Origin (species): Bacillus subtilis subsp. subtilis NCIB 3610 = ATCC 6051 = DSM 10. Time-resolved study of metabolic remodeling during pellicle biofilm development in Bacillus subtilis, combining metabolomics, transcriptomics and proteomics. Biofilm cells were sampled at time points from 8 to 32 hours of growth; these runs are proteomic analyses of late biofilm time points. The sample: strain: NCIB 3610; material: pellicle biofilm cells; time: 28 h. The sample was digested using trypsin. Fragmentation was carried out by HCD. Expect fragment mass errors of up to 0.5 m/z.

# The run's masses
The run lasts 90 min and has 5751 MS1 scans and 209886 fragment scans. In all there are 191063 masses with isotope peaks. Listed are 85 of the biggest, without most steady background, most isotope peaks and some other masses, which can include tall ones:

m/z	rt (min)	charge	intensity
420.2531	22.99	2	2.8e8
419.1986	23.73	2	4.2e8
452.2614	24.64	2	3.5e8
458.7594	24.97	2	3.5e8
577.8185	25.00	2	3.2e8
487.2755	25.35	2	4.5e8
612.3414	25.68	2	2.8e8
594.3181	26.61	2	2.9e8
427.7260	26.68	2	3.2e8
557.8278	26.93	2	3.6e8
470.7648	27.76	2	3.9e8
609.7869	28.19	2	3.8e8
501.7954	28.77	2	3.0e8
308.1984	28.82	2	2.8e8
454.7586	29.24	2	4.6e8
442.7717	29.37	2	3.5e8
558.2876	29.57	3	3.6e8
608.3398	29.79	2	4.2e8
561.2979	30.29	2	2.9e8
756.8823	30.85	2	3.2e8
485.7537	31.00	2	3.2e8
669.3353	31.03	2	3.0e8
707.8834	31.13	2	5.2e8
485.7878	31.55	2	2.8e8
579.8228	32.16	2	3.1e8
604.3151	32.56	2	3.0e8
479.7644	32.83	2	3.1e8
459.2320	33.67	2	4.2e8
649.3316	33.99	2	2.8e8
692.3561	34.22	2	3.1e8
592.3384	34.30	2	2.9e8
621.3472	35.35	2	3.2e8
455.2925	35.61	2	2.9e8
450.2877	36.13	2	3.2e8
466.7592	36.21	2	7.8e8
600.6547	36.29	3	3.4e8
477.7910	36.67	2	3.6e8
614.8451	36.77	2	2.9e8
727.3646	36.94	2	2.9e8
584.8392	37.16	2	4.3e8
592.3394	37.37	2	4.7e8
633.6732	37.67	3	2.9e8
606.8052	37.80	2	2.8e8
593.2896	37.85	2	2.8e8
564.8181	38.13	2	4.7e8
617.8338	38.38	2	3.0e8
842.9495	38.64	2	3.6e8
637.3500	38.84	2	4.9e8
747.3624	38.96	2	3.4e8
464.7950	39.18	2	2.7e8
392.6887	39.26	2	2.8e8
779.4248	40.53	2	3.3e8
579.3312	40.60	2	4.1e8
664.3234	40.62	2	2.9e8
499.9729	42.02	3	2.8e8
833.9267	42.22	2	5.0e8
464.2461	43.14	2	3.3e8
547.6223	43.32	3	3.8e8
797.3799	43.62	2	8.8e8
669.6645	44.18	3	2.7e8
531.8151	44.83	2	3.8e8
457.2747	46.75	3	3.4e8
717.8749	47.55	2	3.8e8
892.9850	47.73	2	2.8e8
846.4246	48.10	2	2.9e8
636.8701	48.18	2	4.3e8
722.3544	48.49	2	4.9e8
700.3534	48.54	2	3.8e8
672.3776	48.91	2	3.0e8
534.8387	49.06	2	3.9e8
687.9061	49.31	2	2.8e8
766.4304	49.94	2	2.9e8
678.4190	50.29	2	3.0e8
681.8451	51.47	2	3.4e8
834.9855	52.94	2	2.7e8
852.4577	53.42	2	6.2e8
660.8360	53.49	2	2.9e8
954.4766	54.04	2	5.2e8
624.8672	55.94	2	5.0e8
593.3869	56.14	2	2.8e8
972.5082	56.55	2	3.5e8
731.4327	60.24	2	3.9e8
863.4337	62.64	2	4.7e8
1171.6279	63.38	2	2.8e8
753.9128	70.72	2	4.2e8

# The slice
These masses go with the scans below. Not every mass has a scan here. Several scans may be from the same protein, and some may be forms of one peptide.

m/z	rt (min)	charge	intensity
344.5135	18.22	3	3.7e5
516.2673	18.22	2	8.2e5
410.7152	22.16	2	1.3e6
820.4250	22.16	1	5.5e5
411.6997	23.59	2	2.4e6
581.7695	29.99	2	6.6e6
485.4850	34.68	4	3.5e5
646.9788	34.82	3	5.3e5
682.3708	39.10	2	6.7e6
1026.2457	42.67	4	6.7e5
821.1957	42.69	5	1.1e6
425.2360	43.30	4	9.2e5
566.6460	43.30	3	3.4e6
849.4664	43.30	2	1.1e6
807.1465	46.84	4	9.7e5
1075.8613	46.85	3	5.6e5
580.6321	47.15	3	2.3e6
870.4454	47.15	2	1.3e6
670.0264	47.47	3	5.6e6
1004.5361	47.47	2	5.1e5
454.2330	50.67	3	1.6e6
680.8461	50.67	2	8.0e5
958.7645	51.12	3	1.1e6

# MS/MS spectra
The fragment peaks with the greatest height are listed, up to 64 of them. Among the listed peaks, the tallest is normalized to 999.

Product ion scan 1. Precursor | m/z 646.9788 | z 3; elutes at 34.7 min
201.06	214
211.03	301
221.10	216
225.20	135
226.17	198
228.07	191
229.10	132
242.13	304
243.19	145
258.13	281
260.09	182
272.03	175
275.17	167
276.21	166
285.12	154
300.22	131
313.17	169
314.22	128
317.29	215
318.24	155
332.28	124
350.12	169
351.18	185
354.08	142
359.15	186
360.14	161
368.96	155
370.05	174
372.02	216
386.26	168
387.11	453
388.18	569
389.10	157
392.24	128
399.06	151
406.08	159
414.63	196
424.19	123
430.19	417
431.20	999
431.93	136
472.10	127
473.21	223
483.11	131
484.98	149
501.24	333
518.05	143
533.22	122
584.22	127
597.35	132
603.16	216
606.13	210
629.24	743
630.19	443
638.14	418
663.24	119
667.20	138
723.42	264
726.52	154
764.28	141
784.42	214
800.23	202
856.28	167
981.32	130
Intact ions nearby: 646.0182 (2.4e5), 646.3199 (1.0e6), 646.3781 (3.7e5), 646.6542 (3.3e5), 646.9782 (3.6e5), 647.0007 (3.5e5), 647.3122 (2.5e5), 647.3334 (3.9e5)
Best candidate: LNSSGFDASLFHDTDGKK, strong
Source protein: Beta-xylosidase (xynB, P94489)
Matched peaks: b9-H2O++ or a5 at 431.20, b2-NH3 at 211.03, b6 at 606.13, y7 at 800.23, b2 at 228.07, y2 at 275.17, y16++ at 856.28, y12++ at 667.20, y3 or y6++ at 332.28, y6 at 663.24

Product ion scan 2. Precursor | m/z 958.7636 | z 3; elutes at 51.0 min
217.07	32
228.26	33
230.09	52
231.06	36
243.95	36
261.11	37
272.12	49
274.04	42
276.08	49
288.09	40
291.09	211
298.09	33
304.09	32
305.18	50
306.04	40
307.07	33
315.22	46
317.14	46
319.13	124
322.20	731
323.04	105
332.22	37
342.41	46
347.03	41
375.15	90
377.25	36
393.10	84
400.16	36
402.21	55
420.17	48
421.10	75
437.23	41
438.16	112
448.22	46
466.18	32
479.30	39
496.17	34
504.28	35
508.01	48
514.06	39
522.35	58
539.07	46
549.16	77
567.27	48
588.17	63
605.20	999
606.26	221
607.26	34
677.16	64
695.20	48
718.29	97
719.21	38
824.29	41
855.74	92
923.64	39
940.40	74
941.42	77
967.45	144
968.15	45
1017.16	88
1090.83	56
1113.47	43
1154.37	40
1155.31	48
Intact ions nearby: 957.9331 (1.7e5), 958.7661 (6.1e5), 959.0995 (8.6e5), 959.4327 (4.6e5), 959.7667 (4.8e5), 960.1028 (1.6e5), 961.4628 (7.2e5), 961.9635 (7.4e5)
Best candidate: GGGFFTGAFVGMQC[Carbamidomethyl]QDTSGNHIPADFR, very strong
Source protein: Beta-xylosidase (xynB, P94489)
Matched peaks: y5 at 605.20, y2 at 322.20, a4 at 291.09, y17++ at 967.45, b4 at 319.13, a5 at 438.16, y6 at 718.29, y18++ at 1017.16, b10 at 941.42, y2-NH3 at 305.18, b6 at 567.27, b8 at 695.20, b5-H2O at 448.22, y10 at 1113.47, y3 at 437.23, y6 isotope at 719.21, b5 at 466.18

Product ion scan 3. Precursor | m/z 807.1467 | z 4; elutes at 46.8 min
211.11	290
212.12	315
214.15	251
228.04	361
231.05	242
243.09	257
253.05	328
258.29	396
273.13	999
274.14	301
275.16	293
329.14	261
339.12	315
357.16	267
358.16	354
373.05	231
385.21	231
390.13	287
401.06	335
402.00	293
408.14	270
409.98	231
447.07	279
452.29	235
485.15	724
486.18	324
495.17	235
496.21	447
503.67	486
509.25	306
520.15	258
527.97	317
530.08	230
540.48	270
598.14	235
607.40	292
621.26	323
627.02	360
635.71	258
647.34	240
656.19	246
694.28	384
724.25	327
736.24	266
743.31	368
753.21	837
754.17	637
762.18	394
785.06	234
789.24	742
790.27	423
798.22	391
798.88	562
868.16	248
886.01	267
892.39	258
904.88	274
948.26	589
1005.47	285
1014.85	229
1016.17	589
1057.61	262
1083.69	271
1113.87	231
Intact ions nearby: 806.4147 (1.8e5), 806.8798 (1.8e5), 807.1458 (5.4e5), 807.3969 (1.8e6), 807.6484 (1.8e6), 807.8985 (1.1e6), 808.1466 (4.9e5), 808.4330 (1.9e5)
Best candidate: SANIEGPYEVHPDNPILTSWHDPGNPLQK, strong
Source protein: Beta-xylosidase (xynB, P94489)
Matched peaks: b3 at 273.13, y7 at 753.21, y4 at 485.15, y21+++ at 798.88, b14++ at 762.18, y9 at 1005.47, y19++ at 1083.69, y7-NH3 at 736.24, y4++ at 243.09, y8 at 868.16, y6 at 656.19, y18++ at 1014.85

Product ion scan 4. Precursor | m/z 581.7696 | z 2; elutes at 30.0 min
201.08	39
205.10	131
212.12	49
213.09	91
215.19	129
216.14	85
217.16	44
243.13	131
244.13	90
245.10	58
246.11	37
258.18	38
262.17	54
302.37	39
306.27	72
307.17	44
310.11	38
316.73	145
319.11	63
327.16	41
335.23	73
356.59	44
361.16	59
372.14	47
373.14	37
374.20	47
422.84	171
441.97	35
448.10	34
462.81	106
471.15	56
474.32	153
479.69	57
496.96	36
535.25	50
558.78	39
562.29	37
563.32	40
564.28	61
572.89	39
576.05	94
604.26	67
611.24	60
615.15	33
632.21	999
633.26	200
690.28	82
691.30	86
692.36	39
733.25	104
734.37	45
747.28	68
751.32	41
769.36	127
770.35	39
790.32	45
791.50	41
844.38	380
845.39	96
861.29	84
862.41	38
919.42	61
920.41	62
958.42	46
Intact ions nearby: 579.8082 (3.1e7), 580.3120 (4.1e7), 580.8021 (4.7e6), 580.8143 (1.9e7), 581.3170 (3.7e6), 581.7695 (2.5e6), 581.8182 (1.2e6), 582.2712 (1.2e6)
Best candidate: GFNPDPSIC[Carbamidomethyl]R, very strong
Source protein: Beta-xylosidase (xynB, P94489)
Matched peaks: y5 at 632.21, y7 at 844.38, y5 isotope at 633.26, y7++ at 422.84, y5++ at 316.73, b2 at 205.10, y7 isotope at 845.39, y2 at 335.23, y6 at 747.28, b3 at 319.11, b6-NH3 at 611.24, y8++ at 479.69, y4 at 535.25, y8 at 958.42

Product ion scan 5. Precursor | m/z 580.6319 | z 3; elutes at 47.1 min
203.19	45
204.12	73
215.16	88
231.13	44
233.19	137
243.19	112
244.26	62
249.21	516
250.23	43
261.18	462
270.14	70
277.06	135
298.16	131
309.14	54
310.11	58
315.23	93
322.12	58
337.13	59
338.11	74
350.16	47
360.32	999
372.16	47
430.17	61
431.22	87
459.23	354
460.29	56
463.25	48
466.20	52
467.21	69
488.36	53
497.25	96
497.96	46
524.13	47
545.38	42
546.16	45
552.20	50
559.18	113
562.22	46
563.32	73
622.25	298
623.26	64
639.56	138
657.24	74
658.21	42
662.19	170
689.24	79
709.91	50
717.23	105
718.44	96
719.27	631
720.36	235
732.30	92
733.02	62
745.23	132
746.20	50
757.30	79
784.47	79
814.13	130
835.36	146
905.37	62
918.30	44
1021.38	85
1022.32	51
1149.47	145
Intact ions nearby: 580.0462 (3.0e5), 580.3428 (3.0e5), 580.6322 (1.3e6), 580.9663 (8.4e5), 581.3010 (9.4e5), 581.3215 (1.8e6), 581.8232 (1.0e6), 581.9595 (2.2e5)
Best candidate: LYWKDEWPYVVGGK, very strong
Source protein: Beta-xylosidase (xynB, P94489)
Matched peaks: y7++ at 360.32, y7 at 719.27, a2 at 249.21, y3 at 261.18, y5 at 459.23, y6 at 622.25, y7 isotope at 720.36, b6 at 835.36, y10 at 1149.47, y11++ at 639.56, b2 at 277.06, y13++ at 814.13, y12++ at 732.30, b7 at 1021.38, b5-NH3 at 689.24, y2 at 204.12, y6 isotope at 623.26, y8 at 905.37, y5 isotope at 460.29, b7 isotope at 1022.32, b3 at 463.25

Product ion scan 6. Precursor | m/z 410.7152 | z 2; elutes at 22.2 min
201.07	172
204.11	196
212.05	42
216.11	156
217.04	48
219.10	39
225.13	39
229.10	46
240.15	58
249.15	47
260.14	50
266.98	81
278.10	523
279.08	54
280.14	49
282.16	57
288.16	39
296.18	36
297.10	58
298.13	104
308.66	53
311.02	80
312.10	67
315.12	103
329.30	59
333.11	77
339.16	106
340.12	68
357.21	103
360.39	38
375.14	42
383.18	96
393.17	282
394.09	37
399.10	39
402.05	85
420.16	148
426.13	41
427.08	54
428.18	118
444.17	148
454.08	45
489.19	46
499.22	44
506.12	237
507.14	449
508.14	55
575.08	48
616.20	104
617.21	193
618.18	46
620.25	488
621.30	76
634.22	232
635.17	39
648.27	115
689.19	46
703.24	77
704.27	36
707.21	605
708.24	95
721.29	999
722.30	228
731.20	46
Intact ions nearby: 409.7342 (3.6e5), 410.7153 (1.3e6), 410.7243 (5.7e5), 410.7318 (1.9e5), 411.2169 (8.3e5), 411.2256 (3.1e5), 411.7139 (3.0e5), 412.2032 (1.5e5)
Best candidate: VSQLDMK, very strong
Source protein: Beta-xylosidase (xynB, P94489)
Matched peaks: y6 at 721.29, y2 at 278.10, y3 at 393.17, y4 at 506.12, y5 at 634.22, y6 isotope at 722.30, y5-NH3 at 617.21, b4 at 428.18, b3-NH3 at 298.13, b3 at 315.12, y6-H2O at 703.24, b3-H2O at 297.10, y4-NH3 at 489.19, y5-NH3 isotope at 618.18, y3-H2O at 375.14, y5 isotope at 635.17, y3 isotope at 394.09

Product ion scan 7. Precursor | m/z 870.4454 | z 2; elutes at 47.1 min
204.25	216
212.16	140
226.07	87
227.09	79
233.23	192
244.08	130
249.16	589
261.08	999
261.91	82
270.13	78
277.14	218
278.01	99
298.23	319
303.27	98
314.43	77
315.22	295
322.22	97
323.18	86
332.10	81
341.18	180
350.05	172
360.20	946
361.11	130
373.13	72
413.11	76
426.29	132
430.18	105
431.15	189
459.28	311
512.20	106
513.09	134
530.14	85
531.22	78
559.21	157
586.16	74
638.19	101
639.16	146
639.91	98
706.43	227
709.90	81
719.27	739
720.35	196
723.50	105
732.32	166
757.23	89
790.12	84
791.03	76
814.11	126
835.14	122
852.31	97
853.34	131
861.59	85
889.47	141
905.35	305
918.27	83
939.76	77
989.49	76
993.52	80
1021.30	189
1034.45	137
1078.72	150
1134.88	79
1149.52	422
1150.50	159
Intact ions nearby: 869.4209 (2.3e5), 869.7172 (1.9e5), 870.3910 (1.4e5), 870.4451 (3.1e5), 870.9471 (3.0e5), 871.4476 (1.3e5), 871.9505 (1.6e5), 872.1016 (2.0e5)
The same neutral mass as scan 5, at another charge and at about the same time. Shared peaks include scan 5's y2, y3, y5, y7, y8, y10, y12++ and y13++.
Best candidate: LYWKDEWPYVVGGK, very strong
Source protein: Beta-xylosidase (xynB, P94489)
Matched peaks: y3 at 261.08, y4 at 360.20, y7 at 719.27, a2 at 249.16, y10 at 1149.52, y5 at 459.28, y8 at 905.35, b5 at 706.43, b2 at 277.14, y2 at 204.25, y7 isotope at 720.35, b7 at 1021.30, y12++ at 732.32, y10 isotope at 1150.50, y9 at 1034.45, y4 isotope at 361.11, y3-NH3 at 244.08, y13++ at 814.11, b6 at 835.14, precursor-H2O++ at 861.59, a7 at 993.52

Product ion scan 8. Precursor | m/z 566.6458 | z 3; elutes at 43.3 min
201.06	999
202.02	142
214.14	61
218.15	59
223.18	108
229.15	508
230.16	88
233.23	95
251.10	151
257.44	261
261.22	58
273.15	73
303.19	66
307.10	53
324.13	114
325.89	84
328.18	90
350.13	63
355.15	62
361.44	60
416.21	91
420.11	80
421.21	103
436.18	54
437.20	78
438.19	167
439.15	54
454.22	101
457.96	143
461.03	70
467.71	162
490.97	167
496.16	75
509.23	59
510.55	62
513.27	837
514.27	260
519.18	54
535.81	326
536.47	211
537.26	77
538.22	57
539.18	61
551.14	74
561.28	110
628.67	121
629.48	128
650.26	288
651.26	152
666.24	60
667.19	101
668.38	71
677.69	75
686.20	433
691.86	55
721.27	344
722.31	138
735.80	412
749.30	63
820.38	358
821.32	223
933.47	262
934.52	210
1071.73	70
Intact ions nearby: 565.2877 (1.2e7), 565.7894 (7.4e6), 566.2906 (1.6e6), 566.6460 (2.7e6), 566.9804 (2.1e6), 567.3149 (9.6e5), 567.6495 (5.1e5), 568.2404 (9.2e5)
Best candidate: DLVNWHLVAHPLQR, very strong
Source protein: Beta-xylosidase (xynB, P94489)
Matched peaks: a2 at 201.06, y4 at 513.27, b2 at 229.15, y11++ at 686.20, y12++ at 735.80, y7 at 820.38, y6 at 721.27, y9++ at 535.81, y5 at 650.26, y8 at 933.47, y4 isotope at 514.27, y7 isotope at 821.32, y8++ at 467.71, y5 isotope at 651.26, y6 isotope at 722.31, y10++ at 628.67, y3 at 416.21, b3 at 328.18, y5++ at 325.89, y4-NH3 at 496.16, y2 at 303.19

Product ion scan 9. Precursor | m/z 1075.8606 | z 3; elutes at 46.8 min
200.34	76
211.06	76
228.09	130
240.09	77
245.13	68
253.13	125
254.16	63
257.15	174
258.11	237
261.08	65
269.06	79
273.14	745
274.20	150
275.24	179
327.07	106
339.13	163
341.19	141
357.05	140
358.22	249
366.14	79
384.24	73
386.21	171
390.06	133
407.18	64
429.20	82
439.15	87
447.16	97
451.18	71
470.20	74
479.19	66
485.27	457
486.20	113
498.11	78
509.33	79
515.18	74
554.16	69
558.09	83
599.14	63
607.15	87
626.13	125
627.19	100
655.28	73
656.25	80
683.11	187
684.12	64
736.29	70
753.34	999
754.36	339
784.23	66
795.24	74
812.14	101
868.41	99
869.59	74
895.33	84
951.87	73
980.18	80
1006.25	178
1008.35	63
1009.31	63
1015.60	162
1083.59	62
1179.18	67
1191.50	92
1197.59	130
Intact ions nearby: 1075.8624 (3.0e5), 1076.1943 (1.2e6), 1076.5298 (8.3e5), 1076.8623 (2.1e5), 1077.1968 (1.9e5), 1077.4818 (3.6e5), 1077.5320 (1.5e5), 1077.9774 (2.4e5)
The same neutral mass as scan 3, in a different charge state and at about the same time. The peaks in common include scan 3's b3, y4, y6, y7, y8 and y19++.
Best candidate: SANIEGPYEVHPDNPILTSWHDPGNPLQK, strong
Source protein: Beta-xylosidase (xynB, P94489)
Matched peaks: y7 at 753.34, b3 at 273.14, y4 at 485.27, y7 isotope at 754.36, a4 at 358.22, y2-NH3 or b5++ at 258.11, y2 at 275.24, y18-H2O++ at 1006.25, y2-H2O at 257.15, b4 at 386.21, b11 or y21++ at 1197.59, y4 isotope at 486.20, y8 at 868.41, y10 at 1191.50, y6 at 656.25, b5 at 515.18, a3 at 245.13, y19++ at 1083.59

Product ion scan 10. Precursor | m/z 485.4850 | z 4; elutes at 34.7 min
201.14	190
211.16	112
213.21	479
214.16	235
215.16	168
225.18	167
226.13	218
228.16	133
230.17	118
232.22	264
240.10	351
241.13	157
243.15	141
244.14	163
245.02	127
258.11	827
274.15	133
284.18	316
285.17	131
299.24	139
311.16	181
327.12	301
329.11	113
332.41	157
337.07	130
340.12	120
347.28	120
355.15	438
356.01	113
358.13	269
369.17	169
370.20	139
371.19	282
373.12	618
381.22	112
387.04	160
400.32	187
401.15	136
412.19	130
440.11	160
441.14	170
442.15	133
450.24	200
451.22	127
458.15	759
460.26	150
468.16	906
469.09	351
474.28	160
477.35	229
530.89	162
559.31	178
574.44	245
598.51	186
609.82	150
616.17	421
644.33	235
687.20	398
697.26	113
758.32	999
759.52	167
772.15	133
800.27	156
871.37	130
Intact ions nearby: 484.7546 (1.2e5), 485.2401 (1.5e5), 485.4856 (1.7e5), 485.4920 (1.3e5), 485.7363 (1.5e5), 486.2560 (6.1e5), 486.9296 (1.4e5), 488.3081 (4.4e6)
Best candidate: LNSSGFDASLFHDTDGKK, strong
Source protein: Beta-xylosidase (xynB, P94489)
Matched peaks: y10++ at 574.44, y9++ at 530.89, b9++ at 440.11, y3 or y6++ at 332.41, y7 at 800.27, y11++ at 609.82, b2 at 228.16, b2-NH3 at 211.16

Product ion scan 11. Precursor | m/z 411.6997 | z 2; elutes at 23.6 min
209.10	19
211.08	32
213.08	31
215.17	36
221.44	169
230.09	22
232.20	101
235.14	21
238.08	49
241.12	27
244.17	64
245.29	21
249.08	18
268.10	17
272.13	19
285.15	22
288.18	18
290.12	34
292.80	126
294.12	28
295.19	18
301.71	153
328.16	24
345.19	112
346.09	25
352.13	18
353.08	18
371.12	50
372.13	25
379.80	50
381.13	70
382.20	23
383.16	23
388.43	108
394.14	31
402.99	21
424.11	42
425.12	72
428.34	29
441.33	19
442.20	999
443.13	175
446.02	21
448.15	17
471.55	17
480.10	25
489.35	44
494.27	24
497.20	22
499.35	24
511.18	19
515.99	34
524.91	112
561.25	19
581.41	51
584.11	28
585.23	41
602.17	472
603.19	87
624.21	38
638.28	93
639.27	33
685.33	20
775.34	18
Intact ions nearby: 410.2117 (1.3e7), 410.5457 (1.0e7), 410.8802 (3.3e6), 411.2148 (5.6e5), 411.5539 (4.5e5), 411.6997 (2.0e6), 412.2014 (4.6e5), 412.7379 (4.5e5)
Best candidate: GYC[Carbamidomethyl]PLGR, very strong
Source protein: Beta-xylosidase (xynB, P94489)
Matched peaks: y4 at 442.20, y5 at 602.17, y4 isotope at 443.13, y5++ at 301.71, y3 at 345.19, y2 at 232.20, y5 isotope at 603.19, b3 at 381.13, y5-NH3 at 585.23, y2-NH3 at 215.17, y3-NH3 at 328.16, b3 isotope at 382.20

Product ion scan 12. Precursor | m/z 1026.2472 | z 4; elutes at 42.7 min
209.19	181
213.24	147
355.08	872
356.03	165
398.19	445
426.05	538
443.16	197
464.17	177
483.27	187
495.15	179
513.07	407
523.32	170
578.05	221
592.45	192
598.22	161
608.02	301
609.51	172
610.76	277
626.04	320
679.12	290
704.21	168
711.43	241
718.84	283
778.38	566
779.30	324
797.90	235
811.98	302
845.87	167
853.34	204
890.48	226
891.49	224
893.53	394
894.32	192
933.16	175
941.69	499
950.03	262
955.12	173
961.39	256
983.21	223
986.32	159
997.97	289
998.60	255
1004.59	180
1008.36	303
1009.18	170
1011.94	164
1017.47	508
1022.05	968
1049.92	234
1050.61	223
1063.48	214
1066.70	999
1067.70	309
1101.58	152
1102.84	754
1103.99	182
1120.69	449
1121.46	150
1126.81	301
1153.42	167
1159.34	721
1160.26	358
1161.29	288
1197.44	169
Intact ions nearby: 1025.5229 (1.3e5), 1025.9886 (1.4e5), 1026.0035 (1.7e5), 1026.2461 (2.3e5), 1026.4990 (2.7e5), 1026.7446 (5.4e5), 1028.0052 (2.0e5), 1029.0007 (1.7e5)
Best candidate: C[Carbamidomethyl]GHASIVQTHTDEWYLAHLTGRPIHPDDDSIFQQR as its M+1 isotope, very strong
Source protein: Beta-xylosidase (xynB, P94489)
Matched peaks: y18++ at 1066.70, b3 at 355.08, y29+++ at 1159.34, y6 at 778.38, b4 at 426.05, b5 at 513.07, y7 or b15++ at 893.53, y6 isotope at 779.30, b6 at 626.04, y8 at 1008.36, b14++ at 811.98, y17++ at 997.97, b13++ at 718.84, y10++ at 610.76, b16++ at 950.03, b25+++ at 961.39, y18+++ at 711.43, y26+++ at 1049.92, y4 at 578.05, b8 at 853.34, b5-H2O at 495.15, y8 isotope at 1009.18, b3 isotope at 356.03, a6 at 598.22

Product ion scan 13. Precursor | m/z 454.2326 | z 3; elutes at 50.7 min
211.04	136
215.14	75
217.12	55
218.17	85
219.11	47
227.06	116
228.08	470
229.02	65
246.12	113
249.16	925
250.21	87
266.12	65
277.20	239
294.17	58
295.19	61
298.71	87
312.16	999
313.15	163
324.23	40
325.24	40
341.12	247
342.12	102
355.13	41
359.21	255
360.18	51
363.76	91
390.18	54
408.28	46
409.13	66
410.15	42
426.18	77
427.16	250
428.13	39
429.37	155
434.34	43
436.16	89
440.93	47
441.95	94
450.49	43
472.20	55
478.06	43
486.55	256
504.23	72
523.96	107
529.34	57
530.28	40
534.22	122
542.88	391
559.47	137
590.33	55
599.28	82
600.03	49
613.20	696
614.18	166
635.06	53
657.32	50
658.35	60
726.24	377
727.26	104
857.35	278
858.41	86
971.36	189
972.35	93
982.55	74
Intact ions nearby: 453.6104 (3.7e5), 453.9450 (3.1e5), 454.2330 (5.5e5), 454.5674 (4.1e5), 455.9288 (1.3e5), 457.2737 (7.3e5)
Best candidate: YLLNMLWDHR, very strong
Source protein: Beta-xylosidase (xynB, P94489)
Matched peaks: y2 at 312.16, a2 at 249.16, y4 at 613.20, y8++ at 542.88, y5 at 726.24, y6 at 857.35, y7++ at 486.55, y3 at 427.16, b2 at 277.20, y7 at 971.36, y4 isotope at 614.18, y6++ at 429.37, y5 isotope at 727.26, y7 isotope at 972.35, y5++ at 363.76, y6 isotope at 858.41, y9++ at 599.28, b4 at 504.23, y3-H2O at 409.13, y2-NH3 at 295.19, y2-H2O at 294.17, b3 at 390.18, y3 isotope at 428.13

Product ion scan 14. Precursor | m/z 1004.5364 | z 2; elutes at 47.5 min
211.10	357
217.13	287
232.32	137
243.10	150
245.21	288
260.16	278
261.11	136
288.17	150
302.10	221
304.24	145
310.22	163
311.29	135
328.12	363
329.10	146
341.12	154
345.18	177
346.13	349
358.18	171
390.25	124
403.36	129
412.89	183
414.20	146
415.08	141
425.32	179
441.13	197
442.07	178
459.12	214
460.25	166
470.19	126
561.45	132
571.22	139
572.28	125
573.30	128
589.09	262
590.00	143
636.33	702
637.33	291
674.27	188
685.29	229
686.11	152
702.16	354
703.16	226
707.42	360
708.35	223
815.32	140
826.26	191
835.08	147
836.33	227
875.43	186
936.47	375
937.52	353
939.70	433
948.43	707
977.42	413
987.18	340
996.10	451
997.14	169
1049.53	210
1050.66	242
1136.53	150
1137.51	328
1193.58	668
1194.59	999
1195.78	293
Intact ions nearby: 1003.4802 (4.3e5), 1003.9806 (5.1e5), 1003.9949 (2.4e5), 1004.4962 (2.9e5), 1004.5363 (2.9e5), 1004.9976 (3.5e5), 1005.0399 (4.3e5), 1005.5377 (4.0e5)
Best candidate: IPFTNELGSLTQAPNHLR, very strong
Source protein: Beta-xylosidase (xynB, P94489)
Matched peaks: y17++ at 948.43, y5 at 636.33, y11 at 1193.58, y8 at 936.47, y6 at 707.42, b2 at 211.10, y5 isotope at 637.33, b6-NH3 at 685.29, b4 at 459.12, y9 at 1049.53, b4-H2O at 441.13, a6 at 674.27, y3 at 425.32, b3 at 358.18, y2 at 288.17, y10 at 1136.53, b7 at 815.32, b5 at 573.30

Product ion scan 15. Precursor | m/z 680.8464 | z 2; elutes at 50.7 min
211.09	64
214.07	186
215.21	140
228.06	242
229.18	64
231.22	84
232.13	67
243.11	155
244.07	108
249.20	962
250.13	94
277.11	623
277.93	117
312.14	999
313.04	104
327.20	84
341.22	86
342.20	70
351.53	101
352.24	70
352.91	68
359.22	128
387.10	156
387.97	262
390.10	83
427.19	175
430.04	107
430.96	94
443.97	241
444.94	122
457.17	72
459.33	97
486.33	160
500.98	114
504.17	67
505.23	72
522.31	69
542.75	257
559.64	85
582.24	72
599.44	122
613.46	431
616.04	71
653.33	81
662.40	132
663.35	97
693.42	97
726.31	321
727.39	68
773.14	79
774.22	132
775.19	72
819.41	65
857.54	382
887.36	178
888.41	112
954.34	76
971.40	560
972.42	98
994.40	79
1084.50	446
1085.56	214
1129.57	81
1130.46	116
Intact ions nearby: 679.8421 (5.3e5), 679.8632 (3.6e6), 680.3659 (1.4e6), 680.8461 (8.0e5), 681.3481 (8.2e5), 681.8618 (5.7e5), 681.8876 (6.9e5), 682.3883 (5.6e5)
The same neutral mass as scan 13, at another charge and at about the same time. Shared peaks include scan 13's b4, y2, y3, y5, y6, y7, y8++ and y9++.
Best candidate: YLLNMLWDHR, very strong
Source protein: Beta-xylosidase (xynB, P94489)
Matched peaks: y2 at 312.14, a2 at 249.20, b2 at 277.11, y7 at 971.40, y8 at 1084.50, y6 at 857.54, y5 at 726.31, y8++ at 542.75, y8 isotope at 1085.56, y3 at 427.19, b4-H2O or y7++ at 486.33, y9++ at 599.44, y7 isotope at 972.42, b3 at 390.10, y7-NH3 at 954.34, y5 isotope at 727.39, b4 at 504.17

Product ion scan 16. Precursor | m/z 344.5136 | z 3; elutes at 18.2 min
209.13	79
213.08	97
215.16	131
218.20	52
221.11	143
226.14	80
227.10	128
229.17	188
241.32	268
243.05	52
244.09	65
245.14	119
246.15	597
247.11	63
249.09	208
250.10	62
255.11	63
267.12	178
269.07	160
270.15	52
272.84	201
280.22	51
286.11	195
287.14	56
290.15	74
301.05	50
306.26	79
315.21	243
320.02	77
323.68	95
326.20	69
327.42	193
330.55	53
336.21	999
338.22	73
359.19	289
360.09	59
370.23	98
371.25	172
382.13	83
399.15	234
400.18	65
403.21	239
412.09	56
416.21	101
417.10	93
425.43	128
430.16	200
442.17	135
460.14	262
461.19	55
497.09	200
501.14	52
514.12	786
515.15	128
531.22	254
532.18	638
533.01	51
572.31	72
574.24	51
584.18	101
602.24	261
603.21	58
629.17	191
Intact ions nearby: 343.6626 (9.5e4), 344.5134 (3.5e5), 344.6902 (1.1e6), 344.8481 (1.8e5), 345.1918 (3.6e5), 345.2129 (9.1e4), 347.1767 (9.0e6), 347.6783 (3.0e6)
Best candidate: YEHAATIAR, very strong
Source protein: Beta-xylosidase (xynB, P94489)
Matched peaks: y2 at 246.15, y3 at 359.19, y4 at 460.14, y6 at 602.24, y5 at 531.22, b3 at 430.16, y7++ at 370.23, b5 at 572.31, y3 isotope at 360.09, y6 isotope at 603.21, b3-H2O at 412.09, y4 isotope at 461.19, b4 at 501.14

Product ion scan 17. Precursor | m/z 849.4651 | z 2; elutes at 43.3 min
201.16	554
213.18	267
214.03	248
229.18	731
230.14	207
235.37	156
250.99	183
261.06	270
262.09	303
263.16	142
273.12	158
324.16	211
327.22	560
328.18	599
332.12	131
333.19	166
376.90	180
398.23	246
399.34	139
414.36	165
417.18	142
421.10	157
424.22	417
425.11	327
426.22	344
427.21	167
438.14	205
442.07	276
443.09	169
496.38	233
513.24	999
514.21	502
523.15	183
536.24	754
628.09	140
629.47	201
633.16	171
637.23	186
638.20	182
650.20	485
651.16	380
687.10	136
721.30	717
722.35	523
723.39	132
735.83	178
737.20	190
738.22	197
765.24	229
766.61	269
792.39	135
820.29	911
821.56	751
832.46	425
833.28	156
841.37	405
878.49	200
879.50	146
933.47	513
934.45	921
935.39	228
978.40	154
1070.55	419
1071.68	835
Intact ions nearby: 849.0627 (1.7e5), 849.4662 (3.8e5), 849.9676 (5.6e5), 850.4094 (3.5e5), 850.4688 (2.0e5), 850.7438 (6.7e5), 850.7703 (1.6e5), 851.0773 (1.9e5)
The same neutral mass as scan 8, in a different charge state and at about the same time. The peaks in common include scan 8's b2, b3, y4, y5, y6, y7 and y8.
Best candidate: DLVNWHLVAHPLQR, very strong
Source protein: Beta-xylosidase (xynB, P94489)
Matched peaks: y4 at 513.24, y7 at 820.29, b2 at 229.18, y6 at 721.30, b3 at 328.18, a2 at 201.16, y8 at 933.47, y5 at 650.20, y9 at 1070.55, b4-H2O at 424.22, b4 at 442.07, y3-H2O at 398.23, b6 at 765.24, b7 at 878.49, a6 at 737.20, b5 at 628.09

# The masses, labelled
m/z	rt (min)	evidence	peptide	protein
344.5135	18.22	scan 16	YEHAATIAR	xynB
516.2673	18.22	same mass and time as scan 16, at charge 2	YEHAATIAR	xynB
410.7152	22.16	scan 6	VSQLDMK	xynB
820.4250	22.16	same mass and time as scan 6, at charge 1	VSQLDMK	xynB
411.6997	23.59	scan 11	GYC[Carbamidomethyl]PLGR	xynB
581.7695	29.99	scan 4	GFNPDPSIC[Carbamidomethyl]R	xynB
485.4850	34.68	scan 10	LNSSGFDASLFHDTDGKK	xynB
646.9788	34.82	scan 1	LNSSGFDASLFHDTDGKK	xynB
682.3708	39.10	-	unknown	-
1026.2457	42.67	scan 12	C[Carbamidomethyl]GHASIVQTHTDEWYLAHLTGRPIHPDDDSIFQQR as its M+1 isotope	xynB
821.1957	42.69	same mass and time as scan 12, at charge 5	C[Carbamidomethyl]GHASIVQTHTDEWYLAHLTGRPIHPDDDSIFQQR as its M+1 isotope	xynB
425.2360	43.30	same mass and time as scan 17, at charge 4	DLVNWHLVAHPLQR	xynB
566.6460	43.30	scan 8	DLVNWHLVAHPLQR	xynB
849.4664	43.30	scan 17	DLVNWHLVAHPLQR	xynB
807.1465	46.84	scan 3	SANIEGPYEVHPDNPILTSWHDPGNPLQK	xynB
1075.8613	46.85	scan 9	SANIEGPYEVHPDNPILTSWHDPGNPLQK	xynB
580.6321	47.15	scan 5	LYWKDEWPYVVGGK	xynB
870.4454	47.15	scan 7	LYWKDEWPYVVGGK	xynB
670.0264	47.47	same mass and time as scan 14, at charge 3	IPFTNELGSLTQAPNHLR	xynB
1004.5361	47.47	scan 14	IPFTNELGSLTQAPNHLR	xynB
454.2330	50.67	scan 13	YLLNMLWDHR	xynB
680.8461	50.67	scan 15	YLLNMLWDHR	xynB
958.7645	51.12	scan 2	GGGFFTGAFVGMQC[Carbamidomethyl]QDTSGNHIPADFR	xynB

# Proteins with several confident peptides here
- Scans 1, 2, 3, 4, 5, 6, 7, 8, 9, 10, 11, 12, 13, 14, 15, 16 and 17: 12 peptides of Beta-xylosidase (xynB, P94489). These scans cover residues 10-19, 44-64, 121-148, 208-287, 294-307, 347-364 and 500-526 of its 533 residues.